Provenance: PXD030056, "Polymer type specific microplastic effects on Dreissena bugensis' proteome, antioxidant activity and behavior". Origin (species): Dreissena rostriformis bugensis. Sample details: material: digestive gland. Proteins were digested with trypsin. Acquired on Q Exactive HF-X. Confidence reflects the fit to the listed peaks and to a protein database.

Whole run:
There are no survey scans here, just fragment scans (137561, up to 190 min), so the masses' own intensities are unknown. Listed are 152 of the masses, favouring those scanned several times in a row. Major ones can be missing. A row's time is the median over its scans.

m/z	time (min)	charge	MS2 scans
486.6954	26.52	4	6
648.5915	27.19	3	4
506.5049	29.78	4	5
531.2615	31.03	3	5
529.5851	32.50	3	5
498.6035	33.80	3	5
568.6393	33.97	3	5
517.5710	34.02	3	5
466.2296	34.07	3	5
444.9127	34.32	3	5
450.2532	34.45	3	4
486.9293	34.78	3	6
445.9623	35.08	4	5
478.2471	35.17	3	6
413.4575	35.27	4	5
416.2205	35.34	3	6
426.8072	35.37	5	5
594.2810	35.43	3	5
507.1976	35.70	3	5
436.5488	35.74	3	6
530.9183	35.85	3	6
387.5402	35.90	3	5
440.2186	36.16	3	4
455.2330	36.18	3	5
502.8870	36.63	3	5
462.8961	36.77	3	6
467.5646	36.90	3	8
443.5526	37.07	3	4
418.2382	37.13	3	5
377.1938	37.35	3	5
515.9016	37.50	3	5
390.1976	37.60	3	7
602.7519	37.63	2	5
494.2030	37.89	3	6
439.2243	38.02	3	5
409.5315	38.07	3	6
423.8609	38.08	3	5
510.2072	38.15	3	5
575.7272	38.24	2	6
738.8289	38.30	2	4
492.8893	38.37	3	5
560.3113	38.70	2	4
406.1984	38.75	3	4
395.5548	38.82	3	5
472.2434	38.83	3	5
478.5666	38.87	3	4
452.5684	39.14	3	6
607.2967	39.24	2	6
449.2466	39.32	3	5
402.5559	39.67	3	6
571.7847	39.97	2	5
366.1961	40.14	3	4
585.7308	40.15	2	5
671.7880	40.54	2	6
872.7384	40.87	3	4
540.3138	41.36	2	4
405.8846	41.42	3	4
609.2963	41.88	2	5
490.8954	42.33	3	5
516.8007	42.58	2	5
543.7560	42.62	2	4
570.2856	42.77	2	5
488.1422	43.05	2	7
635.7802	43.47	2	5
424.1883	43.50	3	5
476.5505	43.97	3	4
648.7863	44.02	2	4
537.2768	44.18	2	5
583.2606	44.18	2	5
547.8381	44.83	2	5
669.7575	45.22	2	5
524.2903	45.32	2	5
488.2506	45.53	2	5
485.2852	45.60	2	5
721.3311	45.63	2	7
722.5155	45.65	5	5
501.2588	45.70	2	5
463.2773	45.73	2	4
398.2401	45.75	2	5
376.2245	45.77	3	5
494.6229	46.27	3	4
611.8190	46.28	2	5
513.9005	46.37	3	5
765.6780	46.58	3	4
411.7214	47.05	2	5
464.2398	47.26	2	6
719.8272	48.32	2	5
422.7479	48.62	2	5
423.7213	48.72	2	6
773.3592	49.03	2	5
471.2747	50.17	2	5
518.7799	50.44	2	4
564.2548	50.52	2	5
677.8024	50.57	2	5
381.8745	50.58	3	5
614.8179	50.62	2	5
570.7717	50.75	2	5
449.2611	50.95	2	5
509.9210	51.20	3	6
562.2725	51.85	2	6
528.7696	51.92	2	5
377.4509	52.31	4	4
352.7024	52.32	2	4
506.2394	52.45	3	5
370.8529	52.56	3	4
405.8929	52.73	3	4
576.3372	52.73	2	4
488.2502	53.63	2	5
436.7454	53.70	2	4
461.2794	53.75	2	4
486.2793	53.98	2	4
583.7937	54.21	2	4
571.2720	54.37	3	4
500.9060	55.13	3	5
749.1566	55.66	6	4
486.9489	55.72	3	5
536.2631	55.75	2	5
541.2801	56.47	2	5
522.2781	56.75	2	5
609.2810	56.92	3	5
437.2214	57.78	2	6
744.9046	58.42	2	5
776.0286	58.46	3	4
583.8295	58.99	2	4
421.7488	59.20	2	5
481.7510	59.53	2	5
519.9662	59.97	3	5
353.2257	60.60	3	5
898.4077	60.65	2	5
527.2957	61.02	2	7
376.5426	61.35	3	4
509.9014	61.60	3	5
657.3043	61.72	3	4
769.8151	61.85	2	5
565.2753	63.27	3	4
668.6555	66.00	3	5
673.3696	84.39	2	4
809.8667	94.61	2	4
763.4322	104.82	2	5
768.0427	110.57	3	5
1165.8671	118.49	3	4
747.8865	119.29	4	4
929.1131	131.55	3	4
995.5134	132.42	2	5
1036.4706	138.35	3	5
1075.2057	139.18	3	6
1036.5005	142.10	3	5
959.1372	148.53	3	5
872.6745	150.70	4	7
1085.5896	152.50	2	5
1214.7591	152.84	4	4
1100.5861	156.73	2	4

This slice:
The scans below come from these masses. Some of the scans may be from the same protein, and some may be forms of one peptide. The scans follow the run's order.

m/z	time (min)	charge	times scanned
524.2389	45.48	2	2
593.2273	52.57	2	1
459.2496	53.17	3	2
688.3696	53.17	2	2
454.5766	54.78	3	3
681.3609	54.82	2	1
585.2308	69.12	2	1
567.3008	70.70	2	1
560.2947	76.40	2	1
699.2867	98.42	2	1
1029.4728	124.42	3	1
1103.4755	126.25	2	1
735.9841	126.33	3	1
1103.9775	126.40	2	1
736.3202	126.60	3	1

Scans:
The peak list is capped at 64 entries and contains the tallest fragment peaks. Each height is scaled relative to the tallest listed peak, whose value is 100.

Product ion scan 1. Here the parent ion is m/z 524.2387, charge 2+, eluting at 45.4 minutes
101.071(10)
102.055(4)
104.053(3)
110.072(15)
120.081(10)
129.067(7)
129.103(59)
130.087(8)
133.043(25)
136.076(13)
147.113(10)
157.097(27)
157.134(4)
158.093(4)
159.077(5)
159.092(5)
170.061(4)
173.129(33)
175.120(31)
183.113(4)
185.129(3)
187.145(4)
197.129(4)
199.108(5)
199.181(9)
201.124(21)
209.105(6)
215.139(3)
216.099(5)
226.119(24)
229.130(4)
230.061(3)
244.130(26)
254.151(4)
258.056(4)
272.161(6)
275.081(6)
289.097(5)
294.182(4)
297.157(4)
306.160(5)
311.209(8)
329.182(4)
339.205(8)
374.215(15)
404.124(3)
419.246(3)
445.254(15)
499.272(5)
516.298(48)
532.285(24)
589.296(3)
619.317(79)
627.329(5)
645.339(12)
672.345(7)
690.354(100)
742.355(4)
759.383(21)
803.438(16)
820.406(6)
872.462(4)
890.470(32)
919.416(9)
Best candidate: GAC[Carbamidomethyl]NEPLMR
P(correct): 99%
Other possibilities: -
Fragment matches: y1 (175.120), y2 (306.160), y3 (419.246), y4 (516.298), y5 (645.339), y6 (759.383), y7 (919.416), b2 (129.067), b3 (289.097), y1-NH3 (158.093), y4-NH3 (499.272), y5-H2O (627.329), y6-NH3 (742.355), a2 (101.071), Imm-E (102.055), Imm-M (104.053), Imm-C(cam) (133.043)

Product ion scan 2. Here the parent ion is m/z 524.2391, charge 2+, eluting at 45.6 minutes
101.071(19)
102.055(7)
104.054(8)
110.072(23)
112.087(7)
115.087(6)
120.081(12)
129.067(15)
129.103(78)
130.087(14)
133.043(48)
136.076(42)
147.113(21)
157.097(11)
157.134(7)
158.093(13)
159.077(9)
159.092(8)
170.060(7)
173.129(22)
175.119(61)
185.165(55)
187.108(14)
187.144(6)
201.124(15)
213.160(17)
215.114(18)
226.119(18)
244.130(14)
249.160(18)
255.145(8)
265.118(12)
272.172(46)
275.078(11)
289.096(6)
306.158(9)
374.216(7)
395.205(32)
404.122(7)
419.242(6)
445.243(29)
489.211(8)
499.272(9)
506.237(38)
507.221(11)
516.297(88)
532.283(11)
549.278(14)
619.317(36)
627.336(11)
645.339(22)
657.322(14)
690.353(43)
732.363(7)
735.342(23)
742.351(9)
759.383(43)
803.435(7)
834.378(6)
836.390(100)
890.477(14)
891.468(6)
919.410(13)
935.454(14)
The same precursor as scan 1 and at about the same time. Shared peaks include scan 1's b3, y1, y2, y3, y4, y5, y6 and y7.
Best candidate: GAC[Carbamidomethyl]NEPLMR
P(correct): 99%
Other possibilities: -
Fragment matches: y1 (175.119), y2 (306.158), y3 (419.242), y4 (516.297), y5 (645.339), y6 (759.383), y7 (919.410), b2 (129.067), b3 (289.096), y1-NH3 (158.093), y4-NH3 (499.272), y5-H2O (627.336), y6-NH3 (742.351), a2 (101.071), internal-C[Carbamidomethyl]NE (404.122), Imm-E (102.055), Imm-M (104.054), Imm-R-NH3 (112.087), Imm-C(cam) (133.043)

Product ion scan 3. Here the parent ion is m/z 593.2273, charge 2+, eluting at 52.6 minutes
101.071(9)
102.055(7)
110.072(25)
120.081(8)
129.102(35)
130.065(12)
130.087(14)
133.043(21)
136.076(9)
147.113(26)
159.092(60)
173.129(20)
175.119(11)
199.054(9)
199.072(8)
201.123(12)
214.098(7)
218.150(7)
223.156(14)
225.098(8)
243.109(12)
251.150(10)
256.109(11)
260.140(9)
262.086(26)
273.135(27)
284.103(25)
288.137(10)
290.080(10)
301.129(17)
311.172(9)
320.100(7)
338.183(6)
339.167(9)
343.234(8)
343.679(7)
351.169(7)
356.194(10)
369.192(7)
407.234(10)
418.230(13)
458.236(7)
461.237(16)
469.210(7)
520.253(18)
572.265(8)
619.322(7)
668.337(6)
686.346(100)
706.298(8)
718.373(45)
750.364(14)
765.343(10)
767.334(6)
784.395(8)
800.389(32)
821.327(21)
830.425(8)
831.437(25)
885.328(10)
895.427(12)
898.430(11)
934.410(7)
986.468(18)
Best candidate: NWDC[Carbamidomethyl]MQGM[Oxidation]K
P(correct): 80%
Other possibilities: NWDC[Carbamidomethyl]M[Oxidation]QGMK, probability 10%
Localization is not certain.
Fragment matches (top candidate): y1 (147.113), y3 (351.169), y7 (885.328), b2 (301.129), y1-H2O (129.102), y1-NH3 (130.087), y6-CH4SO (706.298), y7-CH4SO (821.327), b2-NH3 (284.103), a2 (273.135), Imm-Q (101.071), Imm-C(cam) (133.043), Imm-W (159.092)

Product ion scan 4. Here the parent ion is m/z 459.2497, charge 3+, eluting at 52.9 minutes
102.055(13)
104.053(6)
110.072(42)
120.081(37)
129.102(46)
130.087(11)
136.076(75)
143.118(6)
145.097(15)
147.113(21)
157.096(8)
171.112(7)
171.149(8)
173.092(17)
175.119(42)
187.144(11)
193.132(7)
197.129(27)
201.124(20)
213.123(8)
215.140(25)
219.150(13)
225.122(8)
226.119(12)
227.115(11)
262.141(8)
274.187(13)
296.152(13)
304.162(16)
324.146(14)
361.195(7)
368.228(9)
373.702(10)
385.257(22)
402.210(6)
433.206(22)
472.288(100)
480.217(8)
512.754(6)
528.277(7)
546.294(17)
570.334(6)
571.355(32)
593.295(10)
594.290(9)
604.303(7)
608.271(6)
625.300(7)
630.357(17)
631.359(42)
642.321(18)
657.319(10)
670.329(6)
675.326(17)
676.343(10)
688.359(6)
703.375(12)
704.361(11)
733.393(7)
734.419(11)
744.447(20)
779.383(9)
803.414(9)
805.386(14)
Best candidate: none found

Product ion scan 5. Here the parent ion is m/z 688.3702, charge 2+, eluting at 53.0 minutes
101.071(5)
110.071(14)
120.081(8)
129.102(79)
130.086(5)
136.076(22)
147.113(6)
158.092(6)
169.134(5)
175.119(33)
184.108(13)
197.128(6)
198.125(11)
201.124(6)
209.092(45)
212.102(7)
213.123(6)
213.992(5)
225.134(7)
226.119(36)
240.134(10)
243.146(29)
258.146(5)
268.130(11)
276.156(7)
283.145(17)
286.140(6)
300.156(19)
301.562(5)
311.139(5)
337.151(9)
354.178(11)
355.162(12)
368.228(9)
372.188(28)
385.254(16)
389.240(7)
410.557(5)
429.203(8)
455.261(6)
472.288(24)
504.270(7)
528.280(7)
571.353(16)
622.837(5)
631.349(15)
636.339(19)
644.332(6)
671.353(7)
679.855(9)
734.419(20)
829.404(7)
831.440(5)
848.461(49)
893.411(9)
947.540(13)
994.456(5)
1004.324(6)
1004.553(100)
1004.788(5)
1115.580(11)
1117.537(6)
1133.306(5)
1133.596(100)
Best candidate: no confident match

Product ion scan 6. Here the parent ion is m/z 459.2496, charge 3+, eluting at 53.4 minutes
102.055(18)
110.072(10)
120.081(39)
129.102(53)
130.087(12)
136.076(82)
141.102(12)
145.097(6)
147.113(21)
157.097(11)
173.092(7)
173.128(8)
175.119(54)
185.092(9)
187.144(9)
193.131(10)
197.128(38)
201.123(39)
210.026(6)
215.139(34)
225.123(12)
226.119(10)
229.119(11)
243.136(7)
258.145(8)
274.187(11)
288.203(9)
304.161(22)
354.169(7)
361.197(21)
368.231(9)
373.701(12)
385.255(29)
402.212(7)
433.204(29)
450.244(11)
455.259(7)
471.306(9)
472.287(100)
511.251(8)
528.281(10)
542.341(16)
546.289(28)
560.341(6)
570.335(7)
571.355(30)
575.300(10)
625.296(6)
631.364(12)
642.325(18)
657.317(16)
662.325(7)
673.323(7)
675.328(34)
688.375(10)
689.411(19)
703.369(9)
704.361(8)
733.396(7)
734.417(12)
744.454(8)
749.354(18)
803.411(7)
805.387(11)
Best candidate: NKD[Methyl]GVNYVSPIR
P(correct): 85%
Other possibilities: something unlisted, probability 15%
Fragment matches: y1 (175.119), y2 (288.203), y3 (385.255), y3++ (193.131), y4 (472.287), y5 (571.355), y6 (734.417), b5 (528.281), b6 (642.325), b7 (805.387), y3-NH3 (368.231), y4-NH3 (455.259), b2-NH3 (226.119), b5-NH3 (511.251), b6-NH3 (625.296), Imm-Y (136.076)

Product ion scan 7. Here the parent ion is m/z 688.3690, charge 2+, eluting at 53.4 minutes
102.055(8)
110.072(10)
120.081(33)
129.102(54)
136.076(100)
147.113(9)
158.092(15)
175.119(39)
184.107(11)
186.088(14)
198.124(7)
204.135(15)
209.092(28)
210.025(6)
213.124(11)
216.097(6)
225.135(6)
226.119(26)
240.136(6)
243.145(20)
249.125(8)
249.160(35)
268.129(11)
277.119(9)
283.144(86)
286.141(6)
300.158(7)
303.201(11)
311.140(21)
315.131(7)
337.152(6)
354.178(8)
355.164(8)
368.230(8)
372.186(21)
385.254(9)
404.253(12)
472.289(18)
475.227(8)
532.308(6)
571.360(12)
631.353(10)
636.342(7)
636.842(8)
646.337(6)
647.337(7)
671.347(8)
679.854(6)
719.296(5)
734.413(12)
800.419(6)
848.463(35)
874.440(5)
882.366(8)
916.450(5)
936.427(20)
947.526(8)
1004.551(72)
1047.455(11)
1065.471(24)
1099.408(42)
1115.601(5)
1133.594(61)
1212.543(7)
The same neutral mass and time as scan 6, whose y3, y4, y5 and y6 recur. So this is probably the same peptide, though this scan can't settle it alone.
Best candidate: unknown

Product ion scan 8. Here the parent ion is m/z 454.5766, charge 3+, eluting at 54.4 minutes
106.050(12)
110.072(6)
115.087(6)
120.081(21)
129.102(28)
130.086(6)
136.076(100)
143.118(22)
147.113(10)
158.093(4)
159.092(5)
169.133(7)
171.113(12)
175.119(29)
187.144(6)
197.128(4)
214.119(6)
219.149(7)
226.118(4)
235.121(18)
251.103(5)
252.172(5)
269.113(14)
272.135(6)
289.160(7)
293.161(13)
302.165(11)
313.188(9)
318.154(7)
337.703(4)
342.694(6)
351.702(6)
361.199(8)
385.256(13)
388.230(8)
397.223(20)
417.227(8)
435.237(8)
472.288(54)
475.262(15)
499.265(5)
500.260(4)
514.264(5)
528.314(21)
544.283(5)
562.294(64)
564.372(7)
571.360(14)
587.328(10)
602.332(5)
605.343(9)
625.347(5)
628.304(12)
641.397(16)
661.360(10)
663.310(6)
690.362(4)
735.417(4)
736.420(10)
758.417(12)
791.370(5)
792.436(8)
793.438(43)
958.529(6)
Against scan 6, this peptide measures about 14.02 Da lighter. The peaks in common include that scan's y1, y3, y4 and y5. Shifted by that mass: that scan's b5 to 514.264, b6 to 628.304, b7 to 791.370.
Best candidate: NKDGVNYVSPIR
P(correct): 99%
Other possibilities: -
Fragment matches: y1 (175.119), y3 (385.256), y4 (472.288), y5 (571.360), b5 (514.264), b6 (628.304), b7 (791.370), y1-NH3 (158.093), b2-NH3 (226.118), Imm-Y (136.076)

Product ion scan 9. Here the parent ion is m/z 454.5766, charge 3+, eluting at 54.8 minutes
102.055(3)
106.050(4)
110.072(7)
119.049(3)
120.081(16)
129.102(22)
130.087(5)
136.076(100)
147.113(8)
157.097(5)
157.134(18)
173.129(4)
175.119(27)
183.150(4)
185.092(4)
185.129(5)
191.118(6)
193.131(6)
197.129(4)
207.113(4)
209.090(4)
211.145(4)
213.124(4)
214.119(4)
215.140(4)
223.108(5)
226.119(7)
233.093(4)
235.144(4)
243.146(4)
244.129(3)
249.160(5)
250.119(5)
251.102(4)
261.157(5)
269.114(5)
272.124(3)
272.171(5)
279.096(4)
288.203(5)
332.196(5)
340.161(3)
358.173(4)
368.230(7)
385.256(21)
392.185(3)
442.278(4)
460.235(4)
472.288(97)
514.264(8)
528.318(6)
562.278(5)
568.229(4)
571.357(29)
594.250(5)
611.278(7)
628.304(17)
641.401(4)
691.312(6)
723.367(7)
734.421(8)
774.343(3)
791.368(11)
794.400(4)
Same precursor as scan 8 and at about the same time. Recurring here: scan 8's b5, b6, b7, y1, y3, y4 and y5.
Best candidate: NKDGVNYVSPIR
P(correct): 99%
Other possibilities: -
Fragment matches: y1 (175.119), y2 (288.203), y3 (385.256), y3++ (193.131), y4 (472.288), y5 (571.357), y6 (734.421), b2 (243.146), b3 (358.173), b5 (514.264), b6 (628.304), b7 (791.368), y3-NH3 (368.230), b2-NH3 (226.119), b3-H2O (340.161), b6-NH3 (611.278), b7-NH3 (774.343), internal-GV-CO (129.102), internal-GV (157.097), internal-PI-CO (183.150), internal-SP (185.092), internal-PI (211.145), internal-VN (214.119), internal-KD (244.129), internal-DGV (272.124), Imm-Y (136.076)

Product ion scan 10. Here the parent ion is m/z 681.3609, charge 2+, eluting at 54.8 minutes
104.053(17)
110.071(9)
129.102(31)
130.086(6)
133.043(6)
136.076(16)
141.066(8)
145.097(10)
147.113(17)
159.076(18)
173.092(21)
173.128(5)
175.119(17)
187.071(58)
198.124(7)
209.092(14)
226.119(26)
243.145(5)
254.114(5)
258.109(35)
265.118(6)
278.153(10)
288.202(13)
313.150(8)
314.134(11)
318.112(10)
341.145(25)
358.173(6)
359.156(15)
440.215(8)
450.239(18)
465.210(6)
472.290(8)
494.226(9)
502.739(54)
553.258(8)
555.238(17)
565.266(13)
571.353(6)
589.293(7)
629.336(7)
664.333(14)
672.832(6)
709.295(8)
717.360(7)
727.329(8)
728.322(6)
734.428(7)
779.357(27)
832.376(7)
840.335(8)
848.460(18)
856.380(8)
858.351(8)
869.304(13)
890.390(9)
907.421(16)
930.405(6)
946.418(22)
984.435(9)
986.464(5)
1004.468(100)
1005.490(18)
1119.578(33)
The same neutral mass as scan 8, at another charge and at about the same time. Shared peaks include that scan's y1, y4 and y5.
Best candidate: NKDGVNYVSPIR
P(correct): 99%
Other possibilities: -
Fragment matches: y1 (175.119), y2 (288.202), y4 (472.290), y5 (571.353), y6 (734.428), y7 (848.460), y10 (1119.578), b2 (243.145), b3 (358.173), b2-NH3 (226.119), b3-NH3 (341.145), Imm-Y (136.076)
Apparently also in the isolation window: GEATPQDVDTAMK [z=2] - y1 (147.113), b2 (187.071), b3 (258.109), y2 (278.153), b4 (359.156), y4 (450.239), y5 (565.266), y6 (664.333), y7 (779.357), y8 (907.421), y9 (1004.468)

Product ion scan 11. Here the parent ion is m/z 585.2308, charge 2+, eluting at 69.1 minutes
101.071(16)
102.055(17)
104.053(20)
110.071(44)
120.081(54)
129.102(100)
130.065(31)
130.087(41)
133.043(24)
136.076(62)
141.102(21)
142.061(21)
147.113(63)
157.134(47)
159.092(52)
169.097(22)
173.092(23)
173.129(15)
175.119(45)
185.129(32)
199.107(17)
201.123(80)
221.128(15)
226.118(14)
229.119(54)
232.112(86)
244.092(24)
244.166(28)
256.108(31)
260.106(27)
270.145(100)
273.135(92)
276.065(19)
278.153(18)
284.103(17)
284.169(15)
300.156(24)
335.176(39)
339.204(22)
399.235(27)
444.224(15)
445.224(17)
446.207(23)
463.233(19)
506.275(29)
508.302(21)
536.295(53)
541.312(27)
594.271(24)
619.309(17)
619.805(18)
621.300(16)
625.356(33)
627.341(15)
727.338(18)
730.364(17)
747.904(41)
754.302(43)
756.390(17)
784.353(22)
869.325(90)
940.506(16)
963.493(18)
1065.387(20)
Best candidate: NWDC[Carbamidomethyl]MQGMK
P(correct): 99%
Other possibilities: -
Fragment matches: y1 (147.113), y2 (278.153), y3 (335.176), y4 (463.233), y5 (594.271), y6 (754.302), y7 (869.325), y1-H2O (129.102), y1-NH3 (130.087), y4-H2O (445.224), y4-NH3 (446.207), b2-NH3 (284.103), a2 (273.135), Imm-Q (101.071), Imm-M (104.053), Imm-C(cam) (133.043), Imm-W (159.092)

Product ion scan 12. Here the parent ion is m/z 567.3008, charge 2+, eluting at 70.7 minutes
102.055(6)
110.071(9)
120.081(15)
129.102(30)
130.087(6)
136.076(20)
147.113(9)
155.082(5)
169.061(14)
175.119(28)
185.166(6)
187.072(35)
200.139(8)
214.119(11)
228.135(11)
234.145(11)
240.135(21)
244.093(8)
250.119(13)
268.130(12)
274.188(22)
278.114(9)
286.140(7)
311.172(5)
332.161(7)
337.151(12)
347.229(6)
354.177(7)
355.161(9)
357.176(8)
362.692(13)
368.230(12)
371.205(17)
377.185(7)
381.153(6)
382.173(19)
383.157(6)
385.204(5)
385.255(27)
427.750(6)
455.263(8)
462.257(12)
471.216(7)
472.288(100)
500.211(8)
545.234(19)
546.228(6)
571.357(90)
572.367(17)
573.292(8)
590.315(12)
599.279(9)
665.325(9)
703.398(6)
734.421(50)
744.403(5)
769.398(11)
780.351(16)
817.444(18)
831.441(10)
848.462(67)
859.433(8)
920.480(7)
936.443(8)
Best candidate: no reliable match

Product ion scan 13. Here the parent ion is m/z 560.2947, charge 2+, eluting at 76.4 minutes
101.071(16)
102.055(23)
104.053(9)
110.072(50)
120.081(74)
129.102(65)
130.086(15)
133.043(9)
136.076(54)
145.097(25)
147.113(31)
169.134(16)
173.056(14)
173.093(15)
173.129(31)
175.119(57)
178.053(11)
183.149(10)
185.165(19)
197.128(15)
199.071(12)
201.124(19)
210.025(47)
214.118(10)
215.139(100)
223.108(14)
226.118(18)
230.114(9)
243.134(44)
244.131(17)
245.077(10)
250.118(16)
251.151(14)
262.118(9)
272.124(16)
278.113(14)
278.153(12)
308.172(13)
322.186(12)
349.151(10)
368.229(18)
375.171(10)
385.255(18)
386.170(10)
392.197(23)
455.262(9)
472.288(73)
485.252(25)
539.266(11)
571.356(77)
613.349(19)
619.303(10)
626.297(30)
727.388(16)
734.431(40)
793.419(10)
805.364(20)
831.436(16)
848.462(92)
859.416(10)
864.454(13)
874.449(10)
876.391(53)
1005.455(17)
Relative to scan 10, this peptide measures about 242.13 Da lighter. Recurring here: scan 10's y1, y4, y5 and y7.
Best candidate: DGVNYVSPIR
P(correct): 99%
Other possibilities: -
Fragment matches: y1 (175.119), y3 (385.255), y4 (472.288), y5 (571.356), y7 (848.462), b2 (173.056), b3 (272.124), b4 (386.170), y3-NH3 (368.229), y4-NH3 (455.262), y7-NH3 (831.436), a3 (244.131), Imm-Y (136.076)

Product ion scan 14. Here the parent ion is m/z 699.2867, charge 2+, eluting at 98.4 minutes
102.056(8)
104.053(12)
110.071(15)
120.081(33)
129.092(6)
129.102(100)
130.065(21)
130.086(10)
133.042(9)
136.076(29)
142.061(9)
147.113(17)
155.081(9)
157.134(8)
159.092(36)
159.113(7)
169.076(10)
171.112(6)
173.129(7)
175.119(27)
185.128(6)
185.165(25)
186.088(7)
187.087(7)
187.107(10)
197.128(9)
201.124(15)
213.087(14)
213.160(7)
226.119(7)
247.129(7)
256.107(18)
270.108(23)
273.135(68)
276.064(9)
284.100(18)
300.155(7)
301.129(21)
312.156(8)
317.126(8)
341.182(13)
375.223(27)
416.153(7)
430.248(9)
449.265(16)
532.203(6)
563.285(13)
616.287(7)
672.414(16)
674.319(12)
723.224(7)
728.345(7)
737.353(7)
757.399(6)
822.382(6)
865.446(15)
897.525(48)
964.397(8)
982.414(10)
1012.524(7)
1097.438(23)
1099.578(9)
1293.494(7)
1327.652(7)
Relative to scan 11, this peptide measures about 228.11 Da heavier. Moved by the same mass: that scan's y1 to 375.223 (y3 here), y3 to 563.285 (y5 here), y5 to 822.382 (y7 here), y6 to 982.414 (y8 here), y7 to 1097.438 (y9 here).
Best candidate: NWDC[Carbamidomethyl]MQGMKLD
P(correct): 99%
Other possibilities: -
Fragment matches: y2 (247.129), y3 (375.223), y5 (563.285), y7 (822.382), y8 (982.414), y9 (1097.438), b2 (301.129), b3 (416.153), y6-NH3 (674.319), y8-H2O (964.397), b2-NH3 (284.100), a2 (273.135), internal-MQG (317.126), internal-GMKL (430.248), Imm-M (104.053), Imm-C(cam) (133.042), Imm-W (159.092)

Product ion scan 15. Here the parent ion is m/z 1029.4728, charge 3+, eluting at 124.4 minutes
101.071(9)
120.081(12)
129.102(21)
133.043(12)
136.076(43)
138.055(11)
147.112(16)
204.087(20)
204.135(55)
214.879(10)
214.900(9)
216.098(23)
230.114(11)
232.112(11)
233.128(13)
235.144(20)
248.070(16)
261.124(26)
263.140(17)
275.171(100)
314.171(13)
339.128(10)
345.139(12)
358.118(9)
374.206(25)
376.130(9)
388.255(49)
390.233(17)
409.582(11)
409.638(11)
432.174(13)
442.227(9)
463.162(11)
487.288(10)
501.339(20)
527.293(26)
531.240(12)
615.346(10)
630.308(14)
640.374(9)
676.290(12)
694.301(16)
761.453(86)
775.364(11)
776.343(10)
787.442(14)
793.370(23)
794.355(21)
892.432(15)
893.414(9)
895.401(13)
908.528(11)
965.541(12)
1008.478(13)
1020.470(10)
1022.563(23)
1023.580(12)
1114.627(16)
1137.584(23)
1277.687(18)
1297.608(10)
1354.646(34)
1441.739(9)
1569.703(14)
Best candidate: VYSTQDVVSC[Carbamidomethyl]SQYSQGC[Carbamidomethyl]DGGFPYLIAGK
P(correct): 90%
Other possibilities: -
Fragment matches: y1 (147.112), y2 (204.135), y3 (275.171), y4 (388.255), y5 (501.339), y7 (761.453), y8 (908.528), y9 (965.541), y10 (1022.563), y11 (1137.584), y12 (1297.608), y13 (1354.646), b2 (263.140), b6 (694.301), b7 (793.370), b8 (892.432), y1-H2O (129.102), b6-H2O (676.290), b7-H2O (775.364), b7-NH3 (776.343), a2 (235.144), internal-SQ (216.098), internal-TQ (230.114), internal-PY-CO (233.128), internal-SC[Carbamidomethyl] (248.070), internal-PY (261.124), internal-DVV (314.171), internal-TQD (345.139), internal-C[Carbamidomethyl]SQ-H2O (358.118), internal-PYL (374.206), internal-C[Carbamidomethyl]SQ (376.130), internal-STQD (432.174), internal-QDVV (442.227), internal-SC[Carbamidomethyl]SQ (463.162), internal-PYLI (487.288), internal-PYLIAG (615.346), Imm-Q (101.071), Imm-F (120.081), Imm-C(cam) (133.043), Imm-Y (136.076)

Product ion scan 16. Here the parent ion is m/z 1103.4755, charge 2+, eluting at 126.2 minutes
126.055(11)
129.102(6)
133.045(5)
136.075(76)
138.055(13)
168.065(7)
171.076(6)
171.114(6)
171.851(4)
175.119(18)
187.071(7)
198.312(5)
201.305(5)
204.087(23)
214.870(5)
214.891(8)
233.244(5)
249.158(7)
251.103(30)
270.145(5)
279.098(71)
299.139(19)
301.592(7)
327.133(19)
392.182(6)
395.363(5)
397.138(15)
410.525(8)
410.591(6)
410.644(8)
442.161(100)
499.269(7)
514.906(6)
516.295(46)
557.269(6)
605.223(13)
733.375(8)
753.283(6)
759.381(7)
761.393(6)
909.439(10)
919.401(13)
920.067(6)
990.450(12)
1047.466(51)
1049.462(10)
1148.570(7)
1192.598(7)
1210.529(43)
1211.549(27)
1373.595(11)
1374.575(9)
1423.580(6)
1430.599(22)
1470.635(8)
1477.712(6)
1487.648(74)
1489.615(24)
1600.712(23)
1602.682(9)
Best candidate: DYYYIGGYYGAC[Carbamidomethyl]NEPLMR at M+1
P(correct): 99%
Other possibilities: -
Fragment matches: y1 (175.119), y4 (516.295), y6 (759.381), y7 (919.401), y8 (990.450), y9 (1047.466), y10 (1210.529), y11 (1373.595), y12 (1430.599), y13 (1487.648), y14 (1600.712), b2 (279.098), b3 (442.161), b4 (605.223), y4-NH3 (499.269), a2 (251.103), internal-IG (171.114), internal-YY-CO (299.139), internal-YY (327.133), Imm-Y (136.075)

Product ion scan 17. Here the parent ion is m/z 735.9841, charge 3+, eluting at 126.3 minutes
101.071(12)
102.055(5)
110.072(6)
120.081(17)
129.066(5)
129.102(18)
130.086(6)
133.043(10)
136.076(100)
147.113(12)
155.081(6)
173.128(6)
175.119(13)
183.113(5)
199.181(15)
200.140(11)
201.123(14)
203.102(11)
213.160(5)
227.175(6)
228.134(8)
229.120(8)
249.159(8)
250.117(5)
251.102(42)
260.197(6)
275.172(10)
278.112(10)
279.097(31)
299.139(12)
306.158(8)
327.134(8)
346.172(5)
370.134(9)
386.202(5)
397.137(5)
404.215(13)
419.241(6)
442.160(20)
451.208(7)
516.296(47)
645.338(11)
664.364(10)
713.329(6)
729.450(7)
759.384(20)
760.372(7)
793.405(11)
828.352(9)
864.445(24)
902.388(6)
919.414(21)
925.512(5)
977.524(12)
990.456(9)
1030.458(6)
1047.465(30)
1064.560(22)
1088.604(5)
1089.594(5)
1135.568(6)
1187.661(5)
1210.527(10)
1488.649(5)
Best candidate: DYYYIGGYYGAC[Carbamidomethyl]NEPLMR at M+1
P(correct): 99%
Other possibilities: -
Fragment matches: y1 (175.119), y2 (306.158), y3 (419.241), y4 (516.296), y5 (645.338), y6 (759.384), y7 (919.414), y8 (990.456), y9 (1047.465), y10 (1210.527), b2 (279.097), b3 (442.160), y7-NH3 (902.388), y7-H2O++ (451.208), y9-NH3 (1030.458), a2 (251.102), internal-GA-CO (101.071), internal-GA (129.066), internal-IGG (228.134), internal-GGY (278.112), internal-YY-CO (299.139), internal-YY (327.134), Imm-E (102.055), Imm-C(cam) (133.043), Imm-Y (136.076)

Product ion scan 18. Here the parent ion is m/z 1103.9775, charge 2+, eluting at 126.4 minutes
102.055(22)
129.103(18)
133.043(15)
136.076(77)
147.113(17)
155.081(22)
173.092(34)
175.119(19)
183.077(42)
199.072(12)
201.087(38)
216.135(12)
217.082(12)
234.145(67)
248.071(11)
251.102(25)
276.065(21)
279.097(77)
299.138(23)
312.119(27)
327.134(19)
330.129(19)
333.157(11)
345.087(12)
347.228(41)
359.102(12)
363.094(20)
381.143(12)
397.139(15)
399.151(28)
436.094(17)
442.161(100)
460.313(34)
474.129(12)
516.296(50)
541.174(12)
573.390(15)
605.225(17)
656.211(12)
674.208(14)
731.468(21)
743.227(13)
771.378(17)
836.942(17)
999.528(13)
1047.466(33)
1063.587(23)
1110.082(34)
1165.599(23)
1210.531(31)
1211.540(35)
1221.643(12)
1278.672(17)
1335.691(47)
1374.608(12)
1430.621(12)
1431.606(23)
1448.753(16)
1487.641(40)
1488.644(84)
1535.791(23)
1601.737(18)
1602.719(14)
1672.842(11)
Best candidate: DYYYIGGYYGAC[Carbamidomethyl]NEPLMR at M+2
P(correct): 99%
Other possibilities: -
Fragment matches: y1 (175.119), y4 (516.296), y9 (1047.466), y10 (1210.531), y12 (1430.621), y13 (1487.641), b2 (279.097), b3 (442.161), b4 (605.225), a2 (251.102), Imm-E (102.055), Imm-C(cam) (133.043), Imm-Y (136.076), y10 iso1 (1211.540), y13 iso1 (1488.644)

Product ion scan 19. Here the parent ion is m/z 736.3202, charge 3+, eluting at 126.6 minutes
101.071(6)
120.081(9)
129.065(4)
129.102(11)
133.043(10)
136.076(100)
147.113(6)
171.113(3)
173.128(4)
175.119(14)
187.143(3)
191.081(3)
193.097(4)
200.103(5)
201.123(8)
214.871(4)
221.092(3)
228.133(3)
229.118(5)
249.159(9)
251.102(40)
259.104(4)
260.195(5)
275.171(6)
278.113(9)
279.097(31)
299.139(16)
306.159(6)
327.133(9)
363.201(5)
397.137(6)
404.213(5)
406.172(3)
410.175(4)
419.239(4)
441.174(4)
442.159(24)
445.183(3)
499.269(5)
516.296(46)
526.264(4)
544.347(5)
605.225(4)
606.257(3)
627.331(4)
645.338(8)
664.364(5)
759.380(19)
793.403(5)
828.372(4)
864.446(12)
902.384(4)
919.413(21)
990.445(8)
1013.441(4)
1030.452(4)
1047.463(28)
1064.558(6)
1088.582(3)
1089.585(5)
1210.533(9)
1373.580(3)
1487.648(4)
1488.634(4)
Best candidate: DYYYIGGYYGAC[Carbamidomethyl]NEPLMR at M+2
P(correct): 99%
Other possibilities: -
Fragment matches: y1 (175.119), y2 (306.159), y3 (419.239), y4 (516.296), y5 (645.338), y6 (759.380), y7 (919.413), y8 (990.445), y9 (1047.463), y10 (1210.533), y11 (1373.580), y13 (1487.648), b2 (279.097), b3 (442.159), b4 (605.225), y4-NH3 (499.269), y5-H2O (627.331), y7-NH3 (902.384), y9-NH3 (1030.452), a2 (251.102), internal-GA-CO (101.071), internal-GA (129.065), internal-IG (171.113), internal-GY-CO (193.097), internal-GY (221.092), internal-IGG (228.133), internal-GGY (278.113), internal-YY-CO (299.139), internal-YY (327.133), internal-GGYY (441.174), Imm-C(cam) (133.043), Imm-Y (136.076)

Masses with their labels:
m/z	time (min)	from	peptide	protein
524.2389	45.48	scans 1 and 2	GAC[Carbamidomethyl]NEPLMR	Dipeptidyl peptidase 1 (A0A9D4BP76)
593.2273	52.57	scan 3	NWDC[Carbamidomethyl]MQGM[Oxidation]K (site uncertain)	Dipeptidyl peptidase 1 (A0A9D4BP76)
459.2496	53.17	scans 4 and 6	NKD[Methyl]GVNYVSPIR	Dipeptidyl peptidase 1 (A0A9D4BP76)
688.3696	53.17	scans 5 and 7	unlabelled	-
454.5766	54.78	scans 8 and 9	NKDGVNYVSPIR	Dipeptidyl peptidase 1 (A0A9D4BP76)
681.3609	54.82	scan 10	NKDGVNYVSPIR	Dipeptidyl peptidase 1 (A0A9D4BP76)
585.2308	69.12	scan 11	NWDC[Carbamidomethyl]MQGMK	Dipeptidyl peptidase 1 (A0A9D4BP76)
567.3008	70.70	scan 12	unlabelled	-
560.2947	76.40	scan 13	DGVNYVSPIR	Dipeptidyl peptidase 1 (A0A9D4BP76)
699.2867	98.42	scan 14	NWDC[Carbamidomethyl]MQGMKLD	Dipeptidyl peptidase 1 (A0A9D4BP76)
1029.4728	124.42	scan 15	VYSTQDVVSC[Carbamidomethyl]SQYSQGC[Carbamidomethyl]DGGFPYLIAGK	Dipeptidyl peptidase 1 (A0A9D4BP76)
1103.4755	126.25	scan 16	DYYYIGGYYGAC[Carbamidomethyl]NEPLMR at M+1	Dipeptidyl peptidase 1 (A0A9D4BP76)
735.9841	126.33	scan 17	DYYYIGGYYGAC[Carbamidomethyl]NEPLMR at M+1	Dipeptidyl peptidase 1 (A0A9D4BP76)
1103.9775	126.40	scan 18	DYYYIGGYYGAC[Carbamidomethyl]NEPLMR at M+2	Dipeptidyl peptidase 1 (A0A9D4BP76)
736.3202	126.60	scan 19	DYYYIGGYYGAC[Carbamidomethyl]NEPLMR at M+2	Dipeptidyl peptidase 1 (A0A9D4BP76)

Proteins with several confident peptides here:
- Scans 1, 2, 3, 6, 8, 9, 10, 11, 13, 14, 15, 16, 17, 18 and 19: 7 peptides of Dipeptidyl peptidase 1 (DPMN_070775, A0A9D4BP76, Dreissena polymorpha). These scans cover residues 130-140, 233-244, 276-303 and 337-354 of its 453 residues.